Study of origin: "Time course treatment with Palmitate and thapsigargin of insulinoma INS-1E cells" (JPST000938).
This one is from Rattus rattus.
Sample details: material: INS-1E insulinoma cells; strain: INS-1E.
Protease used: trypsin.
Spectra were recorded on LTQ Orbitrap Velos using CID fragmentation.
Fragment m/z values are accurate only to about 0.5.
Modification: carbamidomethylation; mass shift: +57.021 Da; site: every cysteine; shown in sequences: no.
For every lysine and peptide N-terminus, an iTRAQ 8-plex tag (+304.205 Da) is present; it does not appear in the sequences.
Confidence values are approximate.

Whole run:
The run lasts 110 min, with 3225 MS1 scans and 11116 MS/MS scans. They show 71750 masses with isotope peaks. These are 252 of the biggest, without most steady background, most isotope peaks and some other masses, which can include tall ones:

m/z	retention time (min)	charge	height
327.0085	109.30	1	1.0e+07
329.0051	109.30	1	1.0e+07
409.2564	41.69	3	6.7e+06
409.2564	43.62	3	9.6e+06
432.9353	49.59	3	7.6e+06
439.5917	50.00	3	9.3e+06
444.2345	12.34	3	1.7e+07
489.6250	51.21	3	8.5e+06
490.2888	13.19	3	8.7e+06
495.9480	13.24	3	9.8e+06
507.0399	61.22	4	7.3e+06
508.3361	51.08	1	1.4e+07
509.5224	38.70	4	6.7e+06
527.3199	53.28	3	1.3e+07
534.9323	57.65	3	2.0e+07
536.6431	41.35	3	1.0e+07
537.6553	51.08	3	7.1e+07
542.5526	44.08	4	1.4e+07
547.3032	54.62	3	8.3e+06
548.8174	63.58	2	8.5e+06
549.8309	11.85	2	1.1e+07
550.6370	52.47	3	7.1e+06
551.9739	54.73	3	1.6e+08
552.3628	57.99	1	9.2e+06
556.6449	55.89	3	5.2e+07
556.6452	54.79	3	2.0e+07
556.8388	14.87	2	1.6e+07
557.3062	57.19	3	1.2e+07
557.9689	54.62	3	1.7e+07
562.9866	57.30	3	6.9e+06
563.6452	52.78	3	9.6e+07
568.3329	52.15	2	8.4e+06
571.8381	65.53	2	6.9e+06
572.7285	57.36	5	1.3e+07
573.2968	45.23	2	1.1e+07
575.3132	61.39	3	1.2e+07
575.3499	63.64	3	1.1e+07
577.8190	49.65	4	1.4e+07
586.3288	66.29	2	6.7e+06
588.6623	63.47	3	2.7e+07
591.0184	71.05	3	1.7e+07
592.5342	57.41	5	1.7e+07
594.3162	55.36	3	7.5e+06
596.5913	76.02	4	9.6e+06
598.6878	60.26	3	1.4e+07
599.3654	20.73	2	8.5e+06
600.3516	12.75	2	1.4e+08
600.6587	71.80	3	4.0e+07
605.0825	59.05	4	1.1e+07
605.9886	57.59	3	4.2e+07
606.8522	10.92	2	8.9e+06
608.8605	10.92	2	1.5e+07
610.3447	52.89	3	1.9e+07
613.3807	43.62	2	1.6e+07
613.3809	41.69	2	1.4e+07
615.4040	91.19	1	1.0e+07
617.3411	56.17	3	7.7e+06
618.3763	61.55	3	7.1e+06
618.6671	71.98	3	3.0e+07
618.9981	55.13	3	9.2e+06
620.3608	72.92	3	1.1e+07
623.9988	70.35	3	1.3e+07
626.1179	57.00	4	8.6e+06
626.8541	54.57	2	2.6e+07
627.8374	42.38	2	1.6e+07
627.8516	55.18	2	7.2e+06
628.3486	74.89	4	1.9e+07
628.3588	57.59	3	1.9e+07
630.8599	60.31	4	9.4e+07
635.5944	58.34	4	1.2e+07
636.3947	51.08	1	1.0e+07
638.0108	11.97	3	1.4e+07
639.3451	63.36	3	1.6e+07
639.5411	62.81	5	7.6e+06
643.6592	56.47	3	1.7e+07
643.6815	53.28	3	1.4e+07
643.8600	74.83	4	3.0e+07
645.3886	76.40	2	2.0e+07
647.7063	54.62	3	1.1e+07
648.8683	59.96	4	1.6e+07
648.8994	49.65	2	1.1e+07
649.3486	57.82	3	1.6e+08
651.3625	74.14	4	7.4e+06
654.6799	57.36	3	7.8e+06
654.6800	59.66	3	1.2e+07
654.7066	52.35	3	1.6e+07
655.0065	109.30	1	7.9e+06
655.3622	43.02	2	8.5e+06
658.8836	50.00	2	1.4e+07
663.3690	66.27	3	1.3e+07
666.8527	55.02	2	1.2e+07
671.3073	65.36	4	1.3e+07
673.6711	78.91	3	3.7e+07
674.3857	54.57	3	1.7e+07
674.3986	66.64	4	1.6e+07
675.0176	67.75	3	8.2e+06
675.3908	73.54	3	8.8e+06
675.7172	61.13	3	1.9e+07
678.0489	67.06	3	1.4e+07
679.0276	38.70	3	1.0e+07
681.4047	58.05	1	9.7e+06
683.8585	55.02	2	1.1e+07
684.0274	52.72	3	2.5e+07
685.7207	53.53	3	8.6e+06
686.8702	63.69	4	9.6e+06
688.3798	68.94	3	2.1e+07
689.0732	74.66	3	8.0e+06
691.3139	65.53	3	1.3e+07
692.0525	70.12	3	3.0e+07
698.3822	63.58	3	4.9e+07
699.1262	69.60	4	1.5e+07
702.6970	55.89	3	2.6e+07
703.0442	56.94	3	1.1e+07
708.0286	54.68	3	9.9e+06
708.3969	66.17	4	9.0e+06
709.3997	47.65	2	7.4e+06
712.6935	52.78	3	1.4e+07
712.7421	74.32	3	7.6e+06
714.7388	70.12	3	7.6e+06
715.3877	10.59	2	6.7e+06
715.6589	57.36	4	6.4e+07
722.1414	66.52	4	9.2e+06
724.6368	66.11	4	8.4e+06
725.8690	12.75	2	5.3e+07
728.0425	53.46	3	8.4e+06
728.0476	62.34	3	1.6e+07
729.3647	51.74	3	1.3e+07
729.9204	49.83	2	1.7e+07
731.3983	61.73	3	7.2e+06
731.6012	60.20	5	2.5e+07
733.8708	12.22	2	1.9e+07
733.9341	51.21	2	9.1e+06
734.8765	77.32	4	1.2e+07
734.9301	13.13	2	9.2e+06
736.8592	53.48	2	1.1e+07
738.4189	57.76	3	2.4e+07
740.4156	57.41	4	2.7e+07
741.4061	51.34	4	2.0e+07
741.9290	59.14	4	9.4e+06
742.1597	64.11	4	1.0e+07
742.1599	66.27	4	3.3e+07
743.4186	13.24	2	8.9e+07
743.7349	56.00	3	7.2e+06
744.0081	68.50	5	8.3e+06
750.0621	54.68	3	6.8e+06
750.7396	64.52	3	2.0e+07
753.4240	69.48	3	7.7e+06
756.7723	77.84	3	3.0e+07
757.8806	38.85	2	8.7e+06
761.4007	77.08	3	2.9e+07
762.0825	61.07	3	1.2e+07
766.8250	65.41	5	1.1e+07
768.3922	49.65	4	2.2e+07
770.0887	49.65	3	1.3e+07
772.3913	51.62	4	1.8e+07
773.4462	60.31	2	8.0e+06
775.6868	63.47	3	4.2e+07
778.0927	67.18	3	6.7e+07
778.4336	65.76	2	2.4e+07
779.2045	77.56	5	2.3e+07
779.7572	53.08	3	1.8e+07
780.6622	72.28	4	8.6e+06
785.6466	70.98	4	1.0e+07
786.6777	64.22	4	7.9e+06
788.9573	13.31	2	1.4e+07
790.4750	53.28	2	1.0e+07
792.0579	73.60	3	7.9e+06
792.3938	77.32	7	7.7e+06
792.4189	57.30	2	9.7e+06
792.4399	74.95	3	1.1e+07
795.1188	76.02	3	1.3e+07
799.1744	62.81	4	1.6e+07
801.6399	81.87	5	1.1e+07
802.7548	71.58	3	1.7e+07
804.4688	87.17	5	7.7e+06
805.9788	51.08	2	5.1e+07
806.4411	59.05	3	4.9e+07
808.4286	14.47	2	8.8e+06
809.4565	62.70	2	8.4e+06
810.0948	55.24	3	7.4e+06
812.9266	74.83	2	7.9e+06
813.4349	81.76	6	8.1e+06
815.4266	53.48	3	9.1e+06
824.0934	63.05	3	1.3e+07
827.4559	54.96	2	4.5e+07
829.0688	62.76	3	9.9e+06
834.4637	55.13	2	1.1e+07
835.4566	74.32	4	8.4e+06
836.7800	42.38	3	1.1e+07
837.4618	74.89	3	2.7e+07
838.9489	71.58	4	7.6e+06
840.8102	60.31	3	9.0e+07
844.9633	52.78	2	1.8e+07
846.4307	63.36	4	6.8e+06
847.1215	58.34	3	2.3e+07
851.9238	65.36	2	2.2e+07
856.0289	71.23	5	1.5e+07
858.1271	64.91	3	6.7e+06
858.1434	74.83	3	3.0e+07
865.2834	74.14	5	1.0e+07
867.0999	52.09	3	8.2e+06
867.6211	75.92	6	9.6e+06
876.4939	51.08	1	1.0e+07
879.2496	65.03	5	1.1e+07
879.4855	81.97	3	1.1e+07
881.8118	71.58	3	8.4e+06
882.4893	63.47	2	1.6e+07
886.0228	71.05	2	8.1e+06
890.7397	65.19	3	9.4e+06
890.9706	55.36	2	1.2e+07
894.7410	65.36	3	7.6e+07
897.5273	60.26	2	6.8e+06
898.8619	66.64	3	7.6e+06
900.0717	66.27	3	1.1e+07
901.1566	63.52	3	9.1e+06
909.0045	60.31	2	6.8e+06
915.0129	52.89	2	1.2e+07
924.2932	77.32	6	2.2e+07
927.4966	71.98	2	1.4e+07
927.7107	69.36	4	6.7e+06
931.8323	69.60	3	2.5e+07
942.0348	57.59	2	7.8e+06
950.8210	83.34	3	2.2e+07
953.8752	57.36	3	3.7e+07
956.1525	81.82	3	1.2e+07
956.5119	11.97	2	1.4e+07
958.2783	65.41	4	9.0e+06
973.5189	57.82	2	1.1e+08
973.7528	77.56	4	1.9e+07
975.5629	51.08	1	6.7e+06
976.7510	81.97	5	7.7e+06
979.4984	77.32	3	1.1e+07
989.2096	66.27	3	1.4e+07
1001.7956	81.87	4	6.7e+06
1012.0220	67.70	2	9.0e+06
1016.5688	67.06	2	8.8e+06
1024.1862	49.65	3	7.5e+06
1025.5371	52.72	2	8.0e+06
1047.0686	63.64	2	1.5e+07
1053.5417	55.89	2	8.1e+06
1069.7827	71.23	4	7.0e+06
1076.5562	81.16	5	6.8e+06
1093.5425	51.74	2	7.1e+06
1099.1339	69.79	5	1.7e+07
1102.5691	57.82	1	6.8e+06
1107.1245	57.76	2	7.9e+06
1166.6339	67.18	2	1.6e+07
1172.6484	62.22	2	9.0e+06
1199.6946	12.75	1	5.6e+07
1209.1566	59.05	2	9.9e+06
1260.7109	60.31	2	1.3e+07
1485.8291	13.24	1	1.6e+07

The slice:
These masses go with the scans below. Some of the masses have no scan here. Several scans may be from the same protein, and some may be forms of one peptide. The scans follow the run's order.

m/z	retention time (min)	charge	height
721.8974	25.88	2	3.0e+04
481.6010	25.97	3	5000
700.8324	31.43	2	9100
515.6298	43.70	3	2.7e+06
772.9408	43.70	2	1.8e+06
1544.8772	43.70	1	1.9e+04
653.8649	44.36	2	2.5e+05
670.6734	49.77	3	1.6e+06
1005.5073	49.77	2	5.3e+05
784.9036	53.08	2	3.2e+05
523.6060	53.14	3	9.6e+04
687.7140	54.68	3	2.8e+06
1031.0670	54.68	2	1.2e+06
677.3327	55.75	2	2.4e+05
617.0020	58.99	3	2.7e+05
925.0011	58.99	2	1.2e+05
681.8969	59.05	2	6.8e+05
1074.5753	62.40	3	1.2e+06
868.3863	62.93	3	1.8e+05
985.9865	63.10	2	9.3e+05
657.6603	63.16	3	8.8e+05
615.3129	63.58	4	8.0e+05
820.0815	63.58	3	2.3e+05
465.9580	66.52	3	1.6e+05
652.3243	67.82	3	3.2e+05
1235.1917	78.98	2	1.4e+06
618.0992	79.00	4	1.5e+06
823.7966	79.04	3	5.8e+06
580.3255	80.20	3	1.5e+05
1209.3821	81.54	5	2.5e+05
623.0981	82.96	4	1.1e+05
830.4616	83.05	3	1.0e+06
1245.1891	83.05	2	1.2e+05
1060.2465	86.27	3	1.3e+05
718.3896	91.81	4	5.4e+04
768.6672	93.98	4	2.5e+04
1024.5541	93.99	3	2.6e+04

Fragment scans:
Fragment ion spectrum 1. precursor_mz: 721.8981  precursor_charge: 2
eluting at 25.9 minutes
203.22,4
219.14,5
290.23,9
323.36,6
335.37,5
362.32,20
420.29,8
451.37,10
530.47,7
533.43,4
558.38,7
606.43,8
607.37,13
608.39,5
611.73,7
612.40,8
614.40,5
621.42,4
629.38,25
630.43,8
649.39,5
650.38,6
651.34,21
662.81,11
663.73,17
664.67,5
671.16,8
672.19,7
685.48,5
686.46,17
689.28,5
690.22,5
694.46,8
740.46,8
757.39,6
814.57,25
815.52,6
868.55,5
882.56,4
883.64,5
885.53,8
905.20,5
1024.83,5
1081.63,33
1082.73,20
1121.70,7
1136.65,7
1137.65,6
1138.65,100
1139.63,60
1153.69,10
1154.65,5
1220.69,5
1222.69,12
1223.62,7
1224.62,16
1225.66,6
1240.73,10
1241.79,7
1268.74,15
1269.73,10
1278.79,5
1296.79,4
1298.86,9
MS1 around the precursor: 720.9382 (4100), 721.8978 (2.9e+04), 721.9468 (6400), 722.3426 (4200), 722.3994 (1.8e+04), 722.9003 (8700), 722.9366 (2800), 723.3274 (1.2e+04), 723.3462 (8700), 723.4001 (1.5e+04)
Peptide: GPVQQPLEDR
Reliability: almost certain, 99%
Close rivals: nothing close
Protein: Eukaryotic translation initiation factor 4 gamma, 3 (Eif4g3, A0A8I6A378, Rattus norvegicus)
Annotated peaks: 290.23: y_2, 362.32: b_1, 530.47: a_3, 558.38: b_3, 612.40: y_5-NH3, 629.38: y_5, 630.43: y_5 13C, 686.46: b_4, 740.46: y_6-NH3, 757.39: y_6, 814.57: b_5, 815.52: b_5 13C, 868.55: y_7-NH3, 883.64: a_6, 885.53: y_7, 1081.63: y_9, 1082.73: y_9 13C, 1136.65: b_8-NH3, 1153.69: b_8, 1154.65: b_8 13C, 1240.73: a_9, 1268.74: b_9, 1269.73: b_9 13C

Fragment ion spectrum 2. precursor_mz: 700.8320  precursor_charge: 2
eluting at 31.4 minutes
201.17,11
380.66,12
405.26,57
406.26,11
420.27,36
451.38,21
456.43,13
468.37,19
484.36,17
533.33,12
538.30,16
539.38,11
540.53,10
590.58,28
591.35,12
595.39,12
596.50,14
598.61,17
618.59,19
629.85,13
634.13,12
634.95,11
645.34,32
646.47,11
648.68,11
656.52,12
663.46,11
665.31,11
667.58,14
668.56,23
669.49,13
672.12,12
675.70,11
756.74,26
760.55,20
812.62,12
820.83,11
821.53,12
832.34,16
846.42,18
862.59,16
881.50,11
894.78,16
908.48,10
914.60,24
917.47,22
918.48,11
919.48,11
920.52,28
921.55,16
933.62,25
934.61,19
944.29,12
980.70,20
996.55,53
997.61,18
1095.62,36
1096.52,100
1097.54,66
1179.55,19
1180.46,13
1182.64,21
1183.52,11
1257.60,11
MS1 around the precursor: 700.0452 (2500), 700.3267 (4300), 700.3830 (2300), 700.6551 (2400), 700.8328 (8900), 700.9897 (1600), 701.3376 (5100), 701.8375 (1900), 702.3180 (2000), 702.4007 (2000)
Peptide: none found

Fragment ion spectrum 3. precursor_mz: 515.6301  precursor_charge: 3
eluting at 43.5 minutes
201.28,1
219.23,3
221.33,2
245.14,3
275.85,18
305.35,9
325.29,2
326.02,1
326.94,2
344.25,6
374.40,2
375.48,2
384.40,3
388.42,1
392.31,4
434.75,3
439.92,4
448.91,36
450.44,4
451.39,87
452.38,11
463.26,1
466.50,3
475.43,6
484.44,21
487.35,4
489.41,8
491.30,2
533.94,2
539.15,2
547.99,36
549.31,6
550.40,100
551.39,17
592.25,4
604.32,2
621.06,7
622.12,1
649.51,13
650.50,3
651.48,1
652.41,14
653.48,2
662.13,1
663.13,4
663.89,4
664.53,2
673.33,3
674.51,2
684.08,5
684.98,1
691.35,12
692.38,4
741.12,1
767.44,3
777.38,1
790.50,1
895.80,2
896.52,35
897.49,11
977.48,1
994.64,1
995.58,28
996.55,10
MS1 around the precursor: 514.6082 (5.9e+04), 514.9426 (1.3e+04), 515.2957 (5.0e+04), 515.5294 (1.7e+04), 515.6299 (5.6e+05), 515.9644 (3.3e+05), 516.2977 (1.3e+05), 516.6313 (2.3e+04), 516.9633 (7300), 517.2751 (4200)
Peptide: SLM[Oxidation]DEVVK
Reliability: almost certain, 99%
Close rivals: nothing close
Protein: Phosphoglycerate kinase 1 (Pgk1, P16617, Rattus norvegicus)
Annotated peaks: 275.85: y_2²⁺, 325.29: y_3²⁺, 384.40: b_4²⁺, 392.31: b_1, 439.92: b_5-H2O²⁺, 448.91: b_5²⁺, 451.39: y_1, 452.38: y_1 13C, 487.35: b_2-H2O, 489.41: b_6-H2O²⁺, 547.99: b_7²⁺, 550.40: y_2, 551.39: y_2 13C, 649.51: y_3, 650.50: y_3 13C, 652.41: b_3, 653.48: b_3 13C, 767.44: b_4, 896.52: b_5, 897.49: b_5 13C, 995.58: b_6, 996.55: b_6 13C

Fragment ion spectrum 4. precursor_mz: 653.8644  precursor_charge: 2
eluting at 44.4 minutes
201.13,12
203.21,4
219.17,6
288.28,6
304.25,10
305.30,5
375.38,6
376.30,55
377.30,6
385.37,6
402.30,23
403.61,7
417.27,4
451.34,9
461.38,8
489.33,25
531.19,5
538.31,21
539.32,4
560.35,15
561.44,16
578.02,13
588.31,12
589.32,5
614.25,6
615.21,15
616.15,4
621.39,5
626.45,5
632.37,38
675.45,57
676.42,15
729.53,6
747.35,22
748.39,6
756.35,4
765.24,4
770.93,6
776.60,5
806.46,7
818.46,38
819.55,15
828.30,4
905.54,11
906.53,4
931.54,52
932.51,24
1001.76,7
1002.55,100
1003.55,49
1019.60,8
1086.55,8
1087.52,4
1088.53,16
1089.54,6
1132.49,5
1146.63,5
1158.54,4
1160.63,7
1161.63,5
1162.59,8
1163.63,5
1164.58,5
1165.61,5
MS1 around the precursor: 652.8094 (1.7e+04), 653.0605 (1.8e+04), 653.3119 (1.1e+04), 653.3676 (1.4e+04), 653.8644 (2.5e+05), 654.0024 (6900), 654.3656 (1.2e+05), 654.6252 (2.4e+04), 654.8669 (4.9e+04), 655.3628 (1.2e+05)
Peptide: ALADTENLR
Reliability: almost certain, 99%
Close rivals: nothing close
Protein: GrpE protein homolog 1, mitochondrial (Grpel1, P97576, Rattus norvegicus)
Annotated peaks: 288.28: y_2, 376.30: b_1, 377.30: b_1 13C, 402.30: y_3, 461.38: a_2, 489.33: b_2, 560.35: b_3, 632.37: y_5, 675.45: b_4, 676.42: b_4 13C, 747.35: y_6, 748.39: y_6 13C, 776.60: b_5, 818.46: y_7, 819.55: y_7 13C, 905.54: b_6, 906.53: b_6 13C, 931.54: y_8, 932.51: y_8 13C, 1002.55: b_7-NH3, 1003.55: b_7-NH3 13C, 1019.60: b_7

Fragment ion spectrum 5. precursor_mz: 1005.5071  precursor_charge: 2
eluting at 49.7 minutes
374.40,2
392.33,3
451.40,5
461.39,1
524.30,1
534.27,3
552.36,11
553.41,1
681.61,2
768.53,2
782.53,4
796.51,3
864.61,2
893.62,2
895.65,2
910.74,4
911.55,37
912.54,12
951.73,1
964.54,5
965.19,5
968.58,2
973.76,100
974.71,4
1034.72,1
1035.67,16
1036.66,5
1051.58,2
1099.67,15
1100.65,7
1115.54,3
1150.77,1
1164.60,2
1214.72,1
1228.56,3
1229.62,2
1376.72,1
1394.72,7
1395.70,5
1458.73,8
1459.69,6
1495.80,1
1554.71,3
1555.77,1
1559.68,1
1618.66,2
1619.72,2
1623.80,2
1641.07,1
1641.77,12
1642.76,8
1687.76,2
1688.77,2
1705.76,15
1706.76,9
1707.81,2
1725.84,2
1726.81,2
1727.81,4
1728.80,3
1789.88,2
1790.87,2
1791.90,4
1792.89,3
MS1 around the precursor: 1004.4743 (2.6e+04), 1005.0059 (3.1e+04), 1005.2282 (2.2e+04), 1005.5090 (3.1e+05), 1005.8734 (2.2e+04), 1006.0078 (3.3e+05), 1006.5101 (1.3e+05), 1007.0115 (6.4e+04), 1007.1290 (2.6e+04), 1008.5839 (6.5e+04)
Peptide: SCPFDGM[Oxidation]ITETK
Reliability: almost certain, 99%
Close rivals: nothing close
Protein: T-complex protein 1 subunit theta (Cct8, D4ACB8, Rattus norvegicus)
Annotated peaks: 392.33: b_1, 451.40: y_1, 524.30: a_2, 534.27: b_2-H2O, 552.36: b_2 or y_2, 782.53: y_4, 796.51: b_4, 893.62: b_5-H2O, 895.65: y_5, 911.55: b_5, 912.54: b_5 13C, 1099.67: y_7, 1100.65: y_7 13C, 1115.54: b_7, 1228.56: b_8, 1229.62: b_8 13C, 1458.73: b_10 or y_10

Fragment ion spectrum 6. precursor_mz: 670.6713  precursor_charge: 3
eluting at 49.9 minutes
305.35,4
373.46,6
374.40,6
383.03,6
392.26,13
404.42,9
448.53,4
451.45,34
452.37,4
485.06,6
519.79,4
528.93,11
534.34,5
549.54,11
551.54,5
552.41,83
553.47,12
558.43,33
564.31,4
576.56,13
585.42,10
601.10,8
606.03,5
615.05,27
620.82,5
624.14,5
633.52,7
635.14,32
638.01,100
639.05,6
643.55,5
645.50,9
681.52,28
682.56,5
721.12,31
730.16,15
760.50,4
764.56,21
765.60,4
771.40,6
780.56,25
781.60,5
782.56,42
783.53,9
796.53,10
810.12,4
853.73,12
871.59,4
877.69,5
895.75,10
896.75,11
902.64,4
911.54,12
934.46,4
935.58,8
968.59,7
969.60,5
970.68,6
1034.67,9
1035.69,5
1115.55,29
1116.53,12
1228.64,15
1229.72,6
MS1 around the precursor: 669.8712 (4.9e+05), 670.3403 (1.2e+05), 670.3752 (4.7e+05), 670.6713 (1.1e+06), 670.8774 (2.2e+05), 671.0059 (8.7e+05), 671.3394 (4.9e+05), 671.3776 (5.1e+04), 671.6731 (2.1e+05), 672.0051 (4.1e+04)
The same neutral mass as scan 5, at another charge and at about the same time. The peaks in common include scan 5's b_1, b_4, b_5, b_7, b_8, y_1, y_4 and y_5.
Peptide: SCPFDGM[Oxidation]ITETK
Reliability: almost certain, 98%
Close rivals: nothing close
Protein: T-complex protein 1 subunit theta (Cct8, D4ACB8, Rattus norvegicus)
Annotated peaks: 392.26: b_1, 448.53: y_5²⁺, 451.45: y_1, 452.37: y_1 13C, 485.06: b_6²⁺, 534.34: b_2-H2O, 549.54: b_7-H2O²⁺, 552.41: b_2 or y_2, 558.43: b_7²⁺, 606.03: b_8-H2O²⁺, 615.05: b_8²⁺, 681.52: y_3, 682.56: y_3 13C, 721.12: b_10-H2O²⁺ or y_10-H2O²⁺, 730.16: y_10²⁺ or b_10²⁺, 764.56: y_4-H2O, 780.56: b_11²⁺, 782.56: y_4, 783.53: y_4 13C, 796.53: b_4, 810.12: y_11²⁺, 877.69: y_5-H2O, 895.75: y_5, 911.54: b_5, 968.59: b_6, 969.60: b_6 13C, 1115.55: b_7, 1116.53: b_7 13C, 1228.64: b_8, 1229.72: b_8 13C

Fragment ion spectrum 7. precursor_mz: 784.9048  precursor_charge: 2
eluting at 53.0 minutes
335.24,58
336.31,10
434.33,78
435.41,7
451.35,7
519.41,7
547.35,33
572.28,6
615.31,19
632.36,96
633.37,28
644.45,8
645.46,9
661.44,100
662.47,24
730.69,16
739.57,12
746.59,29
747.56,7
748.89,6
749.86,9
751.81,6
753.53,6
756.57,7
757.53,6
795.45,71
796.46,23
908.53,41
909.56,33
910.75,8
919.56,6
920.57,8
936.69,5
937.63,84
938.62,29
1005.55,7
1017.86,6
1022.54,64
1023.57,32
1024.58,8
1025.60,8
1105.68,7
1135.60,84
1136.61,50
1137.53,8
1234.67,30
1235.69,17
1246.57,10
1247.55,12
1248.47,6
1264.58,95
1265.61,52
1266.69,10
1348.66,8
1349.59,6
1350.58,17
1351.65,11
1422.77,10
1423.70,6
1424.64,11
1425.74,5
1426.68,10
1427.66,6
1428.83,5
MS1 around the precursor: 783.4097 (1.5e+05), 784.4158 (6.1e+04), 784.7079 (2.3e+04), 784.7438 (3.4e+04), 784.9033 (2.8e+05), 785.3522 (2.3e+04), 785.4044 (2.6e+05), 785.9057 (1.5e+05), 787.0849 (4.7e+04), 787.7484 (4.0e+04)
Peptide: ELNIYPAECR
Reliability: almost certain, 99%
Close rivals: nothing close
Protein: DNA-directed RNA polymerase I subunit RPA2 (Polr1b, O54888, Rattus norvegicus)
Annotated peaks: 335.24: y_2, 434.33: b_1, 435.41: b_1 13C, 519.41: a_2, 547.35: b_2, 615.31: y_5-NH3, 632.36: y_5, 644.45: b_3-NH3, 661.44: b_3, 662.47: b_3 13C, 746.59: a_4, 756.57: b_4-H2O, 795.45: y_6, 796.46: y_6 13C, 908.53: y_7, 919.56: b_5-H2O, 920.57: b_5-NH3, 937.63: b_5, 938.62: b_5 13C, 1005.55: y_8-NH3, 1022.54: y_8, 1023.57: y_8 13C, 1105.68: b_7, 1135.60: y_9, 1136.61: y_9 13C, 1234.67: b_8, 1235.69: b_8 13C

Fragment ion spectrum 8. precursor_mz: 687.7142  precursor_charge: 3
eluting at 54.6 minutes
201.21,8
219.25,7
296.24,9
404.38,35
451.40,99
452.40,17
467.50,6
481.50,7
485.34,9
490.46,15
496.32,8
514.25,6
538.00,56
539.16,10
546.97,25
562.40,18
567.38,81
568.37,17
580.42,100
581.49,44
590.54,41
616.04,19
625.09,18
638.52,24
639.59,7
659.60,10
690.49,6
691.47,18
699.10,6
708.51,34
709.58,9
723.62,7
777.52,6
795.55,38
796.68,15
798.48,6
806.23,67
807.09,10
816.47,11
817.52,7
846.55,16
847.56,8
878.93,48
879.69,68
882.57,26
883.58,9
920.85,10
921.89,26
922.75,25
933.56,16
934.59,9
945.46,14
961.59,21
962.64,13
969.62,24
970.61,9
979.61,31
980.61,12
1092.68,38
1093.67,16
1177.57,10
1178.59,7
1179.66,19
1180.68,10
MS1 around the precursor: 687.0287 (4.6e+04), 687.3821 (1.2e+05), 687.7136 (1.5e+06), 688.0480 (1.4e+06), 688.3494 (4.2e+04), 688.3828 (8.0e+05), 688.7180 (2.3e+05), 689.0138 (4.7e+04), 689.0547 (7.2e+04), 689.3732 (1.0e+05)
Peptide: VYVPDTLSSSQEK
Reliability: almost certain, 99%
Close rivals: nothing close
Protein: Kinesin family member 20B (Kif20b, A0A8I6AFD4, Rattus norvegicus)
Annotated peaks: 404.38: b_1, 451.40: y_1, 452.40: y_1 13C, 481.50: b_6-H2O²⁺, 485.34: y_6²⁺, 490.46: b_6²⁺, 538.00: b_7-H2O²⁺, 546.97: b_7²⁺, 562.40: y_2-H2O, 567.38: b_2, 568.37: b_2 13C, 580.42: y_2, 581.49: y_2 13C, 590.54: b_8²⁺, 625.09: b_9-H2O²⁺, 638.52: a_3, 690.49: y_3-H2O, 691.47: y_3-NH3, 708.51: y_3, 709.58: y_3 13C, 777.52: y_4-H2O, 795.55: y_4, 796.68: y_4 13C, 806.23: b_12²⁺, 882.57: y_5, 883.58: y_5 13C, 961.59: b_6-H2O, 962.64: b_6-H2O 13C, 969.62: y_6, 970.61: y_6 13C, 979.61: b_6, 980.61: b_6 13C, 1092.68: b_7, 1093.67: b_7 13C, 1179.66: b_8, 1180.68: b_8 13C

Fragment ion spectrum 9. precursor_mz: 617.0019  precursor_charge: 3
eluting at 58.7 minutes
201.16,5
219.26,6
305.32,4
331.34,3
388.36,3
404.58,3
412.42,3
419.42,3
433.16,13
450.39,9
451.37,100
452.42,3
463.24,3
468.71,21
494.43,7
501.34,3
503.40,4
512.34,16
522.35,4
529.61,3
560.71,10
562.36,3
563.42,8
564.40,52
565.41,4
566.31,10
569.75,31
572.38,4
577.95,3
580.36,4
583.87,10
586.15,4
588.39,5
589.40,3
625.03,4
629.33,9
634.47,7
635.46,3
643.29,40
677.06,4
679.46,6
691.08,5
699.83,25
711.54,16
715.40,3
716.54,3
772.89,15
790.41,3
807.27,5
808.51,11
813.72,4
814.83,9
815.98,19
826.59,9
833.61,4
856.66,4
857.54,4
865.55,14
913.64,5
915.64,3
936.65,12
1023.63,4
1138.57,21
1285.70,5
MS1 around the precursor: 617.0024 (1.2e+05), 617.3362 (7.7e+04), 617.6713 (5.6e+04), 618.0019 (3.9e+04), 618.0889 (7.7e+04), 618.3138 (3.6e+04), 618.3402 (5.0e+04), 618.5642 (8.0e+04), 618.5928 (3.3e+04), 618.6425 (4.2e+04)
Peptide: NM[Oxidation]LEGASDFLK
Reliability: almost certain, 99%
Close rivals: nothing close
Protein: Coilin (Coil, A0ABK0LLE4, Rattus norvegicus)
Annotated peaks: 419.42: b_1, 433.16: b_5²⁺, 451.37: y_1, 452.42: y_1 13C, 468.71: b_6²⁺, 503.40: b_7-H2O²⁺, 512.34: b_7²⁺ or y_7-H2O²⁺, 560.71: b_8-H2O²⁺, 564.40: y_2, 565.41: y_2 13C, 566.31: b_2, 569.75: b_8²⁺, 643.29: b_9²⁺, 679.46: b_3, 699.83: b_10²⁺, 711.54: y_3, 790.41: b_4-H2O, 808.51: b_4, 826.59: y_4, 865.55: b_5, 913.64: y_5, 936.65: b_6, 1138.57: b_8, 1285.70: b_9

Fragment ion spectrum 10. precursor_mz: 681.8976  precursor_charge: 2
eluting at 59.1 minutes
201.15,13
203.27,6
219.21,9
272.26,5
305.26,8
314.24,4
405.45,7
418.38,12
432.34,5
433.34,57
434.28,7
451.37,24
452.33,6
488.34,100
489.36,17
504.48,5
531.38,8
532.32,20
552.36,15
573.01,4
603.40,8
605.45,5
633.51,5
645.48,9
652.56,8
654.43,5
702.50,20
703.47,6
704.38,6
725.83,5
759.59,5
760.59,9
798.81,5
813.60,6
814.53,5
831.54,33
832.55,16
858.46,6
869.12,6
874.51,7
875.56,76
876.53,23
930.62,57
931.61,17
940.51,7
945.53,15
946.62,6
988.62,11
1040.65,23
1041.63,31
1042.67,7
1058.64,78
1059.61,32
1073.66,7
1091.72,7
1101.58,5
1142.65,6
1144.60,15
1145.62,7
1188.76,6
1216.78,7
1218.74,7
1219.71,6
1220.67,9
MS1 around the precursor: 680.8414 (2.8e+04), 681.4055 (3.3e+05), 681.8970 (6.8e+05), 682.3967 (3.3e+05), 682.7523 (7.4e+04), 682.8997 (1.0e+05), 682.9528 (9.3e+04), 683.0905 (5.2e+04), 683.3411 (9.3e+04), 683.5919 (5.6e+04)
Peptide: QVEVDLLSR
Reliability: almost certain, 99%
Close rivals: nothing close
Protein: Ceramide synthase 2 (Cers2, G3V8V4, Rattus norvegicus)
Annotated peaks: 405.45: a_1, 433.34: b_1, 434.28: b_1 13C, 488.34: y_4, 489.36: y_4 13C, 504.48: a_2, 532.32: b_2, 603.40: y_5, 633.51: a_3, 702.50: y_6, 703.47: y_6 13C, 760.59: b_4, 813.60: y_7-H2O, 831.54: y_7, 832.55: y_7 13C, 858.46: b_5-NH3, 875.56: b_5, 876.53: b_5 13C, 930.62: y_8, 931.61: y_8 13C, 988.62: b_6, 1101.58: b_7, 1188.76: b_8

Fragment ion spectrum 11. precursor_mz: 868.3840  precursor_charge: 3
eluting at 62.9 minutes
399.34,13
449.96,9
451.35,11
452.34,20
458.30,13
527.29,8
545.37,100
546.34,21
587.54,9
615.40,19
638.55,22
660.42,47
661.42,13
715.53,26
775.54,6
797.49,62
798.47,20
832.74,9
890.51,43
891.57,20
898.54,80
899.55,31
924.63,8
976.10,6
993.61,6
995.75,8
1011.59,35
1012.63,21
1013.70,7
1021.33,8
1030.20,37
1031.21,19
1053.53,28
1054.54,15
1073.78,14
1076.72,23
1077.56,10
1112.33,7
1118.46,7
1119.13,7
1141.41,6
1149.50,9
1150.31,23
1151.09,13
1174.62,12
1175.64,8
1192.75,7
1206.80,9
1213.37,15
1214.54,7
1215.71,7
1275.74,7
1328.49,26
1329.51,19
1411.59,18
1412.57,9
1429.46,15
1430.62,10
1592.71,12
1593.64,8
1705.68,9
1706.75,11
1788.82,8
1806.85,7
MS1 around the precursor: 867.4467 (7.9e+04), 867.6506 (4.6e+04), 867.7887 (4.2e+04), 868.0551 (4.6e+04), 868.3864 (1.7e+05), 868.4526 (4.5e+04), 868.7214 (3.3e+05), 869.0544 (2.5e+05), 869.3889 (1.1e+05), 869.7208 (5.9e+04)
Peptide: FYCDYCDTYLTHDSPSVR
Reliability: almost certain, 99%
Close rivals: nothing close
Protein: U1 small nuclear ribonucleoprotein C (Snrpc, D3ZCL3, Rattus norvegicus)
Annotated peaks: 399.34: y_7²⁺, 449.96: y_8²⁺, 452.34: b_1, 458.30: y_4, 545.37: y_5, 546.34: y_5 13C, 615.40: b_2, 638.55: y_11²⁺, 660.42: y_6, 661.42: y_6 13C, 715.53: b_8²⁺, 775.54: b_3, 797.49: y_7, 798.47: y_7 13C, 890.51: b_4, 891.57: b_4 13C, 898.54: y_8, 899.55: y_8 13C, 993.61: y_9-H2O, 1011.59: y_9, 1012.63: y_9 13C, 1030.20: b_13²⁺, 1053.53: b_5, 1054.54: b_5 13C, 1073.78: b_14²⁺, 1076.72: y_17²⁺, 1174.62: y_10, 1175.64: y_10 13C, 1275.74: y_11, 1328.49: b_7, 1329.51: b_7 13C, 1411.59: b_8-H2O, 1412.57: b_8-H2O 13C, 1592.71: b_9, 1593.64: b_9 13C, 1705.68: b_10, 1706.75: b_10 13C, 1788.82: b_11-H2O, 1806.85: b_11

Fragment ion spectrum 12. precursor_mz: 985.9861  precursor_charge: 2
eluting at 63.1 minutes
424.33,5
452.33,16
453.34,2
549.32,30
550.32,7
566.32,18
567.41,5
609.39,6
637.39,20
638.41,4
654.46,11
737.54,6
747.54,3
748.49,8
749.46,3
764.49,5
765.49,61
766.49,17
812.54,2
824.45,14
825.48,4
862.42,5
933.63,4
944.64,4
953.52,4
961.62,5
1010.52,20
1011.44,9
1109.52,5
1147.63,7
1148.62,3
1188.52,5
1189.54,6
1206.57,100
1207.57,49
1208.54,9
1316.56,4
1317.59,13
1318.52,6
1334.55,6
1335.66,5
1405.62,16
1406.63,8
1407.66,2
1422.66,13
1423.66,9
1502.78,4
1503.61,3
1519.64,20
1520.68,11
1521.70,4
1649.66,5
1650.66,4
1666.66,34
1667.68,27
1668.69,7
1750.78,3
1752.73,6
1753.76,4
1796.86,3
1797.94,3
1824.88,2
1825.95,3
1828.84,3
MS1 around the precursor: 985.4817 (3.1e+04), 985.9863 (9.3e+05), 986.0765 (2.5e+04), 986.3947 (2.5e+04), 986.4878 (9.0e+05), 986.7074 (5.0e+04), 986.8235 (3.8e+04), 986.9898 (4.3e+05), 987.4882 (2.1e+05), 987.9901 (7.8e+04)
Peptide: FNAQPVGECDFNIR
Reliability: almost certain, 99%
Close rivals: nothing close
Protein: mRNA-capping enzyme (Rngtt, A6IIL7, Rattus norvegicus)
Annotated peaks: 424.33: a_1, 452.33: b_1, 453.34: b_1 13C, 549.32: y_4, 550.32: y_4 13C, 566.32: b_2, 567.41: b_2 13C, 609.39: a_3, 637.39: b_3, 638.41: b_3 13C, 737.54: a_4, 747.54: b_4-H2O, 748.49: b_4-NH3, 749.46: b_4-NH3 13C, 765.49: b_4, 766.49: b_4 13C, 824.45: y_6, 825.48: y_6 13C, 862.42: b_5, 933.63: a_6, 944.64: b_6-NH3, 953.52: y_7, 961.62: b_6, 1010.52: y_8, 1011.44: y_8 13C, 1109.52: y_9, 1147.63: b_8, 1148.62: b_8 13C, 1188.52: y_10-H2O, 1189.54: y_10-NH3, 1206.57: y_10, 1207.57: y_10 13C, 1316.56: y_11-H2O, 1317.59: y_11-NH3, 1318.52: y_11-NH3 13C, 1334.55: y_11, 1335.66: y_11 13C, 1405.62: y_12 or b_10-NH3, 1422.66: b_10, 1423.66: b_10 13C, 1502.78: y_13-NH3, 1503.61: y_13-NH3 13C, 1519.64: y_13, 1520.68: y_13 13C, 1796.86: b_13, 1797.94: b_13 13C

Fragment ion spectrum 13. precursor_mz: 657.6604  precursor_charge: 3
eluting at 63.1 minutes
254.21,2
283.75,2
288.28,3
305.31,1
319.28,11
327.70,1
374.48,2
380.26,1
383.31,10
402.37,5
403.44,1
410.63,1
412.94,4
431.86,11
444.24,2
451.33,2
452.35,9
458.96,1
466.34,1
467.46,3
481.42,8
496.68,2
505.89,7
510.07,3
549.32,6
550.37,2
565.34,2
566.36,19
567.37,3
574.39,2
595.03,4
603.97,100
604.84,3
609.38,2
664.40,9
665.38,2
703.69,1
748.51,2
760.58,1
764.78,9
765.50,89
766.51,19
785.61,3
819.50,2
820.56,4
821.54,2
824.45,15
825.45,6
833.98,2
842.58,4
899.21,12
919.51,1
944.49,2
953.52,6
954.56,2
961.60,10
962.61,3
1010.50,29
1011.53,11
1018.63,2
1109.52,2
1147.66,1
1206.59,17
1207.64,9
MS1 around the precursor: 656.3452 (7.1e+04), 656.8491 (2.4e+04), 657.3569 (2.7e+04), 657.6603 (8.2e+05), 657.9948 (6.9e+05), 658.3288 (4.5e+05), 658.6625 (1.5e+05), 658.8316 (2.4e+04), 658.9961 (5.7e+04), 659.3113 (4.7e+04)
Same neutral mass as scan 12, at another charge and at about the same time. Recurring here: that scan's b_4, b_6, b_8, y_6, y_7, y_8, y_9 and y_10.
Peptide: FNAQPVGECDFNIR
Reliability: almost certain, 99%
Close rivals: nothing close
Protein: mRNA-capping enzyme (Rngtt, A6IIL7, Rattus norvegicus)
Annotated peaks: 283.75: b_2²⁺, 288.28: y_2, 319.28: b_3²⁺, 383.31: b_4²⁺, 402.37: y_3, 403.44: y_3 13C, 412.94: y_6²⁺, 431.86: b_5²⁺, 452.35: b_1, 481.42: b_6²⁺, 505.89: y_8²⁺, 510.07: b_7²⁺, 566.36: b_2, 567.37: b_2 13C, 595.03: y_10-H2O²⁺, 603.97: y_10²⁺, 664.40: y_5, 665.38: y_5 13C, 748.51: b_4-NH3, 765.50: b_4, 766.51: b_4 13C, 785.61: b_11²⁺, 824.45: y_6, 825.45: y_6 13C, 842.58: b_12²⁺, 899.21: b_13²⁺, 953.52: y_7, 954.56: y_7 13C, 961.60: b_6, 962.61: b_6 13C, 1010.50: y_8, 1011.53: y_8 13C, 1018.63: b_7, 1109.52: y_9, 1147.66: b_8, 1206.59: y_10, 1207.64: y_10 13C

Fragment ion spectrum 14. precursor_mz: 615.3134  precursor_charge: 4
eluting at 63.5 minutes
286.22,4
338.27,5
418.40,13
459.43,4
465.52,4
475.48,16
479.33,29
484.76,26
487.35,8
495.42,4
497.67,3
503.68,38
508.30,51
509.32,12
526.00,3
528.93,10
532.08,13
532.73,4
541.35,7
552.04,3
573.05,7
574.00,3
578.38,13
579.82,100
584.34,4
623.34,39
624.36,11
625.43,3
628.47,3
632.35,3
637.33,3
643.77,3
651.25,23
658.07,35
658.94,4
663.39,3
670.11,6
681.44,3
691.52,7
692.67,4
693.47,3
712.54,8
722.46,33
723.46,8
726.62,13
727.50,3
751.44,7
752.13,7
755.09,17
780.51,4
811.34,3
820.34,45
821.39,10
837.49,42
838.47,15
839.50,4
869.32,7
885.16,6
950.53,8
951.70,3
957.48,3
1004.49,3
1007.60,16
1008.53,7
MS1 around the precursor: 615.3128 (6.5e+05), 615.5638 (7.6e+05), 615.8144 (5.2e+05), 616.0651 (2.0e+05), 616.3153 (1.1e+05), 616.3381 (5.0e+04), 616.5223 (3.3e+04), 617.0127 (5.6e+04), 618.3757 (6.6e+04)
Peptide: LCIEHVEEHGLDVDGIYR
Reliability: almost certain, 99%
Close rivals: nothing close
Protein: Rho GTPase-activating protein 12 (Arhgap12, A0A8I6AN18, Rattus norvegicus)
Annotated peaks: 338.27: y_2, 418.40: b_1, 479.33: b_5²⁺, 484.76: b_9³⁺, 503.68: b_10³⁺, 508.30: y_4, 509.32: y_4 13C, 528.93: b_6²⁺, 578.38: b_2, 579.82: b_12³⁺, 623.34: y_5, 624.36: y_5 13C, 637.33: y_11²⁺, 651.25: b_14³⁺, 658.07: b_8²⁺, 691.52: b_3, 692.67: b_3 13C, 722.46: y_6, 723.46: y_6 13C, 726.62: b_9²⁺, 751.44: y_13²⁺, 755.09: b_10²⁺, 837.49: y_7, 838.47: y_7 13C, 950.53: y_8, 951.70: y_8 13C, 957.48: b_5, 1004.49: b_15²⁺, 1007.60: y_9, 1008.53: y_9 13C

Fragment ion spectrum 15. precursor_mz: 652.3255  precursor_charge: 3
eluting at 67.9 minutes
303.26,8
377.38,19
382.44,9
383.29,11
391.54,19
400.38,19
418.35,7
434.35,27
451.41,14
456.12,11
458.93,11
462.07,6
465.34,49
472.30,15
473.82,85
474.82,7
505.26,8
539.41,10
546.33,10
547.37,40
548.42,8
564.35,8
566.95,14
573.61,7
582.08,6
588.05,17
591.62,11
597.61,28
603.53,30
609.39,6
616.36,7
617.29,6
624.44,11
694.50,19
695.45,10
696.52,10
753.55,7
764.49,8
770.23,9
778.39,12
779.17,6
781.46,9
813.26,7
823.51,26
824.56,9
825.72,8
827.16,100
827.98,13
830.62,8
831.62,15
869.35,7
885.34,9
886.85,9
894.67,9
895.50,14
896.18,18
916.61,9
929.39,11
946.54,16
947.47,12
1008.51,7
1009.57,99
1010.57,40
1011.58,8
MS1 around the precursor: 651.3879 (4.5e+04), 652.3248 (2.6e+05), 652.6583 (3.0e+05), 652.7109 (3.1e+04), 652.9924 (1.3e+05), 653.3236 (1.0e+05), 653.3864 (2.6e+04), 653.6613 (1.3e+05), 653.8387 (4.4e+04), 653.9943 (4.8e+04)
Peptide: ELFEADPERFNHF
Reliability: almost certain, 99%
Close rivals: nothing close
Protein: Glucose-6-phosphate isomerase (Gpi, Q6P6V0, Rattus norvegicus)
Annotated peaks: 303.26: y_2, 434.35: b_1, 473.82: y_7²⁺, 505.26: b_6²⁺, 546.33: y_4-H2O, 547.37: b_2, 548.42: b_2 13C, 564.35: y_4, 566.95: y_9²⁺, 609.39: b_8-H2O²⁺, 694.50: b_3, 695.45: b_3 13C, 770.23: b_10²⁺, 823.51: b_4, 824.56: b_4 13C, 827.16: b_11²⁺, 894.67: b_5, 895.50: b_12²⁺, 946.54: y_7, 947.47: y_7 13C, 1009.57: b_6, 1010.57: b_6 13C

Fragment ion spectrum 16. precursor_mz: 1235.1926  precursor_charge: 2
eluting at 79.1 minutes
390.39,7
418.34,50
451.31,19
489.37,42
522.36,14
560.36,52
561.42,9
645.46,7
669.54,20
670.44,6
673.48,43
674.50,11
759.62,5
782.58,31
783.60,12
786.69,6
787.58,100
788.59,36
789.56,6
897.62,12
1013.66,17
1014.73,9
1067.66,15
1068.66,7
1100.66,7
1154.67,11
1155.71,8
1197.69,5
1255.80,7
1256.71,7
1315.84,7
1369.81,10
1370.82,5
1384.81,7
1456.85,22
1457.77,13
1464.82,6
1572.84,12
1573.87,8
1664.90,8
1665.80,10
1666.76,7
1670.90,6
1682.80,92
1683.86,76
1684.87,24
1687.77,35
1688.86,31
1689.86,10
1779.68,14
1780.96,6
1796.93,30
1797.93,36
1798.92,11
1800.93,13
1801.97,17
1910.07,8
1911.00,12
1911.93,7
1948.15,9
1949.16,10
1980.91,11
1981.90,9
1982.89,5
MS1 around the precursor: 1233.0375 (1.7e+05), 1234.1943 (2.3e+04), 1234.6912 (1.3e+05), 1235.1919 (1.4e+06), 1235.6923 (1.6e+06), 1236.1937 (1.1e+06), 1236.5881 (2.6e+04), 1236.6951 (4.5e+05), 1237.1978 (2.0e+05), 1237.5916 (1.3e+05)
Peptide: LAALNPESNTSGLDIFAK
Reliability: almost certain, 99%
Close rivals: nothing close
Protein: Chloride intracellular channel protein 1 (Clic1, Q6MG61, Rattus norvegicus)
Annotated peaks: 390.39: a_1, 418.34: b_1, 451.31: y_1, 489.37: b_2, 522.36: y_2, 560.36: b_3, 561.42: b_3 13C, 645.46: a_4, 669.54: y_3, 670.44: y_3 13C, 673.48: b_4, 674.50: b_4 13C, 759.62: a_5, 782.58: y_4, 783.60: y_4 13C, 787.58: b_5, 788.59: b_5 13C, 897.62: y_5, 1013.66: b_7, 1014.73: b_7 13C, 1067.66: y_7, 1068.66: y_7 13C, 1100.66: b_8, 1154.67: y_8, 1155.71: y_8 13C, 1197.69: b_9-NH3, 1255.80: y_9, 1315.84: b_10, 1369.81: y_10, 1370.82: y_10 13C, 1384.81: b_11-H2O, 1456.85: y_11, 1457.77: y_11 13C, 1572.84: b_13, 1573.87: b_13 13C, 1664.90: y_13-H2O, 1665.80: y_13-NH3, 1666.76: y_13-NH3 13C, 1670.90: b_14-NH3, 1682.80: y_13, 1683.86: y_13 13C, 1687.77: b_14, 1688.86: b_14 13C, 1796.93: y_14, 1797.93: y_14 13C, 1800.93: b_15, 1801.97: b_15 13C, 1910.07: y_15, 1911.00: y_15 13C, 1948.15: b_16, 1949.16: b_16 13C

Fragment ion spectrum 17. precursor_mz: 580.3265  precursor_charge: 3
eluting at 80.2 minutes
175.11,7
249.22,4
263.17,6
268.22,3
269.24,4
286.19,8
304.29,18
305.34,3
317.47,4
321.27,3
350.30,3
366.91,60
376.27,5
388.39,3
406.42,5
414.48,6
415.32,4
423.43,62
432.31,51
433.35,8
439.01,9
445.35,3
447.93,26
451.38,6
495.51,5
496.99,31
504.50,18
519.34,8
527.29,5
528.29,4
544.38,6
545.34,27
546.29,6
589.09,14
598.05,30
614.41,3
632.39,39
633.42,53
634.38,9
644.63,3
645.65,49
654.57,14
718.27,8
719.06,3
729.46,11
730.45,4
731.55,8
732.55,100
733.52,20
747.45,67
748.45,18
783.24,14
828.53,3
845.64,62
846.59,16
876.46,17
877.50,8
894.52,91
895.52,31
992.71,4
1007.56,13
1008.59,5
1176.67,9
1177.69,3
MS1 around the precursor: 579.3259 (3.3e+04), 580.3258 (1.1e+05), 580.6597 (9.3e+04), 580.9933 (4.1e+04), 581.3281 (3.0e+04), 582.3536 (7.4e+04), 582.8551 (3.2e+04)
Peptide: TLNVLFDSLQER
Reliability: almost certain, 99%
Close rivals: nothing close
Protein: Kinesin family member 20B (Kif20b, A0A8I6AFD4, Rattus norvegicus)
Annotated peaks: 175.11: y_1, 286.19: y_2-H2O, 304.29: y_2, 366.91: b_4²⁺, 406.42: b_1, 423.43: b_5²⁺, 432.31: y_3, 433.35: y_3 13C, 439.01: y_7-H2O²⁺, 447.93: y_7²⁺, 496.99: b_6²⁺, 504.50: y_8²⁺, 519.34: b_2, 527.29: y_4-H2O, 545.34: y_4, 546.29: y_4 13C, 589.09: b_8-H2O²⁺, 598.05: b_8²⁺, 614.41: y_5-H2O, 632.39: y_5, 633.42: b_3, 634.38: b_3 13C, 645.65: b_9-H2O²⁺, 654.57: b_9²⁺, 729.46: y_6-H2O, 732.55: b_4, 733.52: b_4 13C, 747.45: y_6, 748.45: y_6 13C, 783.24: b_11²⁺, 828.53: b_5-NH3, 845.64: b_5, 846.59: b_5 13C, 876.46: y_7-H2O, 877.50: y_7-H2O 13C, 894.52: y_7, 895.52: y_7 13C, 992.71: b_6, 1007.56: y_8, 1008.59: y_8 13C, 1176.67: b_8-H2O

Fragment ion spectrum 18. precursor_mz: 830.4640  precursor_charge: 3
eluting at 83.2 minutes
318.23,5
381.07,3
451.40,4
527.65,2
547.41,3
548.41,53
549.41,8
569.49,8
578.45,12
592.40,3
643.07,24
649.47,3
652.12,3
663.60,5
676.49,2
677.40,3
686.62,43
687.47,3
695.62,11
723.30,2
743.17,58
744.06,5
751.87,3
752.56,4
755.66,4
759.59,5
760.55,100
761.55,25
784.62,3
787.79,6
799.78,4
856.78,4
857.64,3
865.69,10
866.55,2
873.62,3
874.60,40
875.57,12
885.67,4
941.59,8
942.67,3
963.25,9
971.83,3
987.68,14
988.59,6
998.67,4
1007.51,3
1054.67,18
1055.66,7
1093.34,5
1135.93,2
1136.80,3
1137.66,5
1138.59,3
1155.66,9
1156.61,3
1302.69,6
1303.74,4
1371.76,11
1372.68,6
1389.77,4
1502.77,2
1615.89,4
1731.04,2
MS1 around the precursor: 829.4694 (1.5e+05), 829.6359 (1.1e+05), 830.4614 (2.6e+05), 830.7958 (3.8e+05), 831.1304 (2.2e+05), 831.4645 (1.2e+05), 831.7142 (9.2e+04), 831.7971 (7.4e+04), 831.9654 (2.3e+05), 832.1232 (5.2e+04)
Peptide: SSLGYEITFSLLNPDPK
Reliability: almost certain, 99%
Close rivals: nothing close
Protein: GPI-anchor transamidase component PIGS (Pigs, Q5XI31, Rattus norvegicus)
Annotated peaks: 548.41: y_2, 549.41: y_2 13C, 569.49: b_8-H2O²⁺, 578.45: b_8²⁺, 592.40: b_3, 643.07: b_9-H2O²⁺, 649.47: b_4, 652.12: b_9²⁺, 663.60: y_3, 686.62: b_10-H2O²⁺, 695.62: b_10²⁺, 743.17: b_11-H2O²⁺, 760.55: y_4, 761.55: y_4 13C, 865.69: b_13²⁺, 874.60: y_5, 875.57: y_5 13C, 941.59: b_6, 942.67: b_6 13C, 971.83: b_15²⁺, 987.68: y_6, 988.59: y_6 13C, 1054.67: b_7, 1055.66: b_7 13C, 1137.66: b_8-H2O, 1138.59: b_8-H2O 13C, 1155.66: b_8, 1156.61: b_8 13C, 1302.69: b_9, 1303.74: b_9 13C, 1371.76: b_10-H2O, 1372.68: b_10-H2O 13C, 1389.77: b_10, 1502.77: b_11, 1615.89: b_12

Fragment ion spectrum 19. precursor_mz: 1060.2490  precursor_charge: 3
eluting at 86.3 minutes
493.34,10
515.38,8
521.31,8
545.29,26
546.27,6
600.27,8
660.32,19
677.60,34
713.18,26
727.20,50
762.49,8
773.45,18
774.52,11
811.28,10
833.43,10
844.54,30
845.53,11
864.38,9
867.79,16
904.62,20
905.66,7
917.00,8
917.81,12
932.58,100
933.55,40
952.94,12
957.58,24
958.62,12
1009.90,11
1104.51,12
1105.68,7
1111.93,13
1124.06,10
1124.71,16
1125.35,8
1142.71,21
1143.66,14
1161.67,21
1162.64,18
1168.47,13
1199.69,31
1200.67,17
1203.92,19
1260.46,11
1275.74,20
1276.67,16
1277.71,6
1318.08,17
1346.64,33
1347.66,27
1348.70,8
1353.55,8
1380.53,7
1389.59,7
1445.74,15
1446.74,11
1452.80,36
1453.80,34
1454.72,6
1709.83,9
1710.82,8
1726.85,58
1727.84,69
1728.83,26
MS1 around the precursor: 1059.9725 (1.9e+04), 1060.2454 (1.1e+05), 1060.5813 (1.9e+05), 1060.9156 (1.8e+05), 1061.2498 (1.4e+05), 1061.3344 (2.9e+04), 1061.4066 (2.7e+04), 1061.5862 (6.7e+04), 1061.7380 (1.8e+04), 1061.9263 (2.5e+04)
Peptide: DRGEAVPLGPGVPALVANGFLALDAANNR
Reliability: almost certain, 99%
Close rivals: nothing close
Protein: RIKEN cDNA 2510039O18 gene like (2510039O18Rikl, A0A8I5ZM35, Rattus norvegicus)
Annotated peaks: 515.38: b_7²⁺, 545.29: y_5, 546.27: y_5 13C, 600.27: b_9²⁺, 660.32: y_6, 677.60: b_11²⁺, 727.20: b_12²⁺, 762.49: b_4, 773.45: y_7, 774.52: y_7 13C, 811.28: b_14²⁺, 833.43: b_5, 844.54: y_8, 845.53: y_8 13C, 864.38: y_17²⁺, 867.79: b_15²⁺, 904.62: a_6 or y_18-H2O²⁺, 917.00: b_16²⁺, 932.58: b_6, 933.55: b_6 13C, 952.94: b_17²⁺, 957.58: y_9, 958.62: y_9 13C, 1009.90: b_18²⁺, 1104.51: y_10, 1105.68: y_10 13C, 1111.93: b_20²⁺, 1124.06: y_23²⁺, 1142.71: b_8, 1161.67: y_11, 1162.64: y_11 13C, 1168.47: b_21²⁺, 1199.69: b_9, 1200.67: b_9 13C, 1203.92: b_22²⁺, 1260.46: b_23²⁺, 1275.74: y_12, 1276.67: y_12 13C, 1318.08: b_24²⁺, 1346.64: y_13, 1347.66: y_13 13C, 1353.55: b_25²⁺, 1445.74: y_14 or b_27²⁺, 1452.80: b_12, 1453.80: b_12 13C, 1726.85: y_17, 1727.84: y_17 13C

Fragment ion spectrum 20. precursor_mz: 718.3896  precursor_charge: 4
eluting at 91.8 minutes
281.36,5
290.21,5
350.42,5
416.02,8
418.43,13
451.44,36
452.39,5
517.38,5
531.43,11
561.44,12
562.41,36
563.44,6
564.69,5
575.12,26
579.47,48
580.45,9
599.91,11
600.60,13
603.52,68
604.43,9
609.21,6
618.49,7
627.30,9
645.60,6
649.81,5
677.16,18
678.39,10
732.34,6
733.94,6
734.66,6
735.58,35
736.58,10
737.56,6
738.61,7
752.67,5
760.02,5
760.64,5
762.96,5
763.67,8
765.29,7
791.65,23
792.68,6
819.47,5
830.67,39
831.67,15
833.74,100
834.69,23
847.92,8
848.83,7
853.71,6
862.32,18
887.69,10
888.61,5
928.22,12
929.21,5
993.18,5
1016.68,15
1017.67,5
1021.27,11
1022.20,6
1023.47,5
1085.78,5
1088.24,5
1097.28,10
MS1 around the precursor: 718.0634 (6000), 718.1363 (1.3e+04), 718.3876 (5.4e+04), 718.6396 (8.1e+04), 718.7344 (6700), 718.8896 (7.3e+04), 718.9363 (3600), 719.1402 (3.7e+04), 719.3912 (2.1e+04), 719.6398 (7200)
Peptide: ILSVIGECLDNFGPGCVGVQK
Reliability: almost certain, 99%
Close rivals: nothing close
Protein: Mitochondrial poly(A) polymerase (Mtpap, D3ZPN5, Rattus norvegicus)
Annotated peaks: 416.02: b_5²⁺, 418.43: b_1, 451.44: y_1, 452.39: y_1 13C, 531.43: b_2, 561.44: y_2-H2O, 562.41: y_2-NH3, 563.44: y_2-NH3 13C, 575.12: y_8²⁺, 579.47: y_2, 580.45: y_2 13C, 603.52: y_9²⁺, 618.49: b_3, 677.16: y_10²⁺, 733.94: y_11²⁺, 735.58: y_4, 736.58: y_4 13C, 760.02: b_11²⁺, 791.65: y_12²⁺, 830.67: b_5, 831.67: b_5 13C, 833.74: b_12²⁺, 847.92: y_13²⁺, 862.32: b_13²⁺, 887.69: b_6, 888.61: b_6 13C, 928.22: y_14²⁺, 1016.68: b_7, 1017.67: b_7 13C, 1021.27: y_16²⁺, 1088.24: b_18-H2O²⁺, 1097.28: b_18²⁺

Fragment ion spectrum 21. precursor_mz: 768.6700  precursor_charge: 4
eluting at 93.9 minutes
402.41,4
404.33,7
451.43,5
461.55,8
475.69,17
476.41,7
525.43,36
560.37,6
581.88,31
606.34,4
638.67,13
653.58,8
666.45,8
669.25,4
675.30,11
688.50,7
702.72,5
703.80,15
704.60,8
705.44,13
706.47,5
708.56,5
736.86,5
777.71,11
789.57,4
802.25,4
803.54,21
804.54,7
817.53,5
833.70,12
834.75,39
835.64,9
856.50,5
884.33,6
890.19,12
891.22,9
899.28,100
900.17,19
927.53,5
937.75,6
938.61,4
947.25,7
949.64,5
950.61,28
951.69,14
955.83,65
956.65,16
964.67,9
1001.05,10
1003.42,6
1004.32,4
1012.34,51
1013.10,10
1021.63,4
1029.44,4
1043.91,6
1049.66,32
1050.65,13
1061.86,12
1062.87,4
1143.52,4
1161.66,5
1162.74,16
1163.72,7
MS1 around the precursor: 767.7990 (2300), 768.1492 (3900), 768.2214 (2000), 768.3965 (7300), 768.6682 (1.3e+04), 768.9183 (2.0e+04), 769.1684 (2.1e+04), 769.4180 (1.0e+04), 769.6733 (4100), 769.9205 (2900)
Peptide: VGVQDFVLLENFTSEAAFIENLRR
Reliability: highly likely, 90%
Close rivals: nothing close
Protein: Unconventional myosin-Ic (Myo1c, Q63355, Rattus norvegicus)
Annotated peaks: 404.33: b_1, 461.55: b_2, 525.43: b_7²⁺, 560.37: b_3, 581.88: b_8²⁺, 638.67: b_9²⁺, 675.30: y_17³⁺, 688.50: b_4, 703.80: y_12²⁺, 777.71: y_13²⁺, 803.54: b_5, 804.54: b_5 13C, 833.70: b_12²⁺, 834.75: y_14²⁺, 890.19: y_15-H2O²⁺ or y_23³⁺, 899.28: y_15²⁺, 927.53: b_14²⁺, 950.61: b_6, 951.69: b_6 13C, 955.83: y_16²⁺, 1012.34: y_17²⁺, 1049.66: b_7, 1050.65: b_7 13C, 1061.86: y_18²⁺, 1162.74: b_8, 1163.72: b_8 13C

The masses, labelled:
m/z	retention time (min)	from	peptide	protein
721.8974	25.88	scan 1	GPVQQPLEDR	Eif4g3
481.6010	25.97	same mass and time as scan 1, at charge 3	GPVQQPLEDR	Eif4g3
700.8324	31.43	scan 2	unknown	-
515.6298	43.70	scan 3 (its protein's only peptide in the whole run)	SLM[Oxidation]DEVVK	Pgk1 (rests on one peptide)
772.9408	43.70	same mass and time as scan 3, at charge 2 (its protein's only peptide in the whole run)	SLM[Oxidation]DEVVK	Pgk1 (rests on one peptide)
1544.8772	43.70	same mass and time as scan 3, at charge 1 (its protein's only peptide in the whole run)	SLM[Oxidation]DEVVK	Pgk1 (rests on one peptide)
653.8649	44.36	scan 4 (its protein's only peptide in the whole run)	ALADTENLR	Grpel1 (rests on one peptide)
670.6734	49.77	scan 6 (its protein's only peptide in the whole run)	SCPFDGM[Oxidation]ITETK	Cct8 (rests on one peptide)
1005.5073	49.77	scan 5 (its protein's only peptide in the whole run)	SCPFDGM[Oxidation]ITETK	Cct8 (rests on one peptide)
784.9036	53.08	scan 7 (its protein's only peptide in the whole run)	ELNIYPAECR	Polr1b (rests on one peptide)
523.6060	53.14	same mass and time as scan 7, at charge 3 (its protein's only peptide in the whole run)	ELNIYPAECR	Polr1b (rests on one peptide)
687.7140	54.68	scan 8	VYVPDTLSSSQEK	Kif20b
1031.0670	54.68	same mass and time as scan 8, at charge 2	VYVPDTLSSSQEK	Kif20b
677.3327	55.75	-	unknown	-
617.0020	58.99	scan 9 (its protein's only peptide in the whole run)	NM[Oxidation]LEGASDFLK	Coil (rests on one peptide)
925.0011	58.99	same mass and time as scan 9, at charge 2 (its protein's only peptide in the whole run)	NM[Oxidation]LEGASDFLK	Coil (rests on one peptide)
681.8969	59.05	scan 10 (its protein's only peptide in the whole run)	QVEVDLLSR	Cers2 (rests on one peptide)
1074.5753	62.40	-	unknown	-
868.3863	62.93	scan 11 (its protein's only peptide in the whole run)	FYCDYCDTYLTHDSPSVR	Snrpc (rests on one peptide)
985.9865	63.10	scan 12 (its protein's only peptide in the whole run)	FNAQPVGECDFNIR	Rngtt (rests on one peptide)
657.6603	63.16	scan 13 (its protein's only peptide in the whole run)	FNAQPVGECDFNIR	Rngtt (rests on one peptide)
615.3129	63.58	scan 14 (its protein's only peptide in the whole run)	LCIEHVEEHGLDVDGIYR	Arhgap12 (rests on one peptide)
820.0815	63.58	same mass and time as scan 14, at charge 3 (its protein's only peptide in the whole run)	LCIEHVEEHGLDVDGIYR	Arhgap12 (rests on one peptide)
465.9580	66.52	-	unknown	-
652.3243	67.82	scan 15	ELFEADPERFNHF	Gpi
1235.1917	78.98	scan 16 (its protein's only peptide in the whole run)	LAALNPESNTSGLDIFAK	Clic1 (rests on one peptide)
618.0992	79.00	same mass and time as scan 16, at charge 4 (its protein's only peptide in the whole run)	LAALNPESNTSGLDIFAK	Clic1 (rests on one peptide)
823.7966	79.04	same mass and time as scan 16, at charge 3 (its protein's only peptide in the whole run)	LAALNPESNTSGLDIFAK	Clic1 (rests on one peptide)
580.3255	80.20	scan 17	TLNVLFDSLQER	Kif20b
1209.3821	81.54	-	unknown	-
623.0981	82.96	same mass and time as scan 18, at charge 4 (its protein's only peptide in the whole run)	SSLGYEITFSLLNPDPK	Pigs (rests on one peptide)
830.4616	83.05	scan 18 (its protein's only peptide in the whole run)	SSLGYEITFSLLNPDPK	Pigs (rests on one peptide)
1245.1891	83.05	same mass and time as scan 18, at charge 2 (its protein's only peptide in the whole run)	SSLGYEITFSLLNPDPK	Pigs (rests on one peptide)
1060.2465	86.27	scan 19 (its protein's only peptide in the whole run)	DRGEAVPLGPGVPALVANGFLALDAANNR	RIKEN cDNA 2510039O18 gene like (A0A8I5ZM35) (rests on one peptide)
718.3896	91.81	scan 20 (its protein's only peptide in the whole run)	ILSVIGECLDNFGPGCVGVQK	Mtpap (rests on one peptide)
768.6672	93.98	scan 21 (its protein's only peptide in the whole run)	VGVQDFVLLENFTSEAAFIENLRR	Myo1c (rests on one peptide)
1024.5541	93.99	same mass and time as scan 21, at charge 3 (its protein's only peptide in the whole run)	VGVQDFVLLENFTSEAAFIENLRR	Myo1c (rests on one peptide)

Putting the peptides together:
- Scans 8 and 17: 2 peptides of Kinesin family member 20B (Kif20b, A0A8I6AFD4, Rattus norvegicus). These scans cover residues 175-186 and 478-490 of its 1781 residues.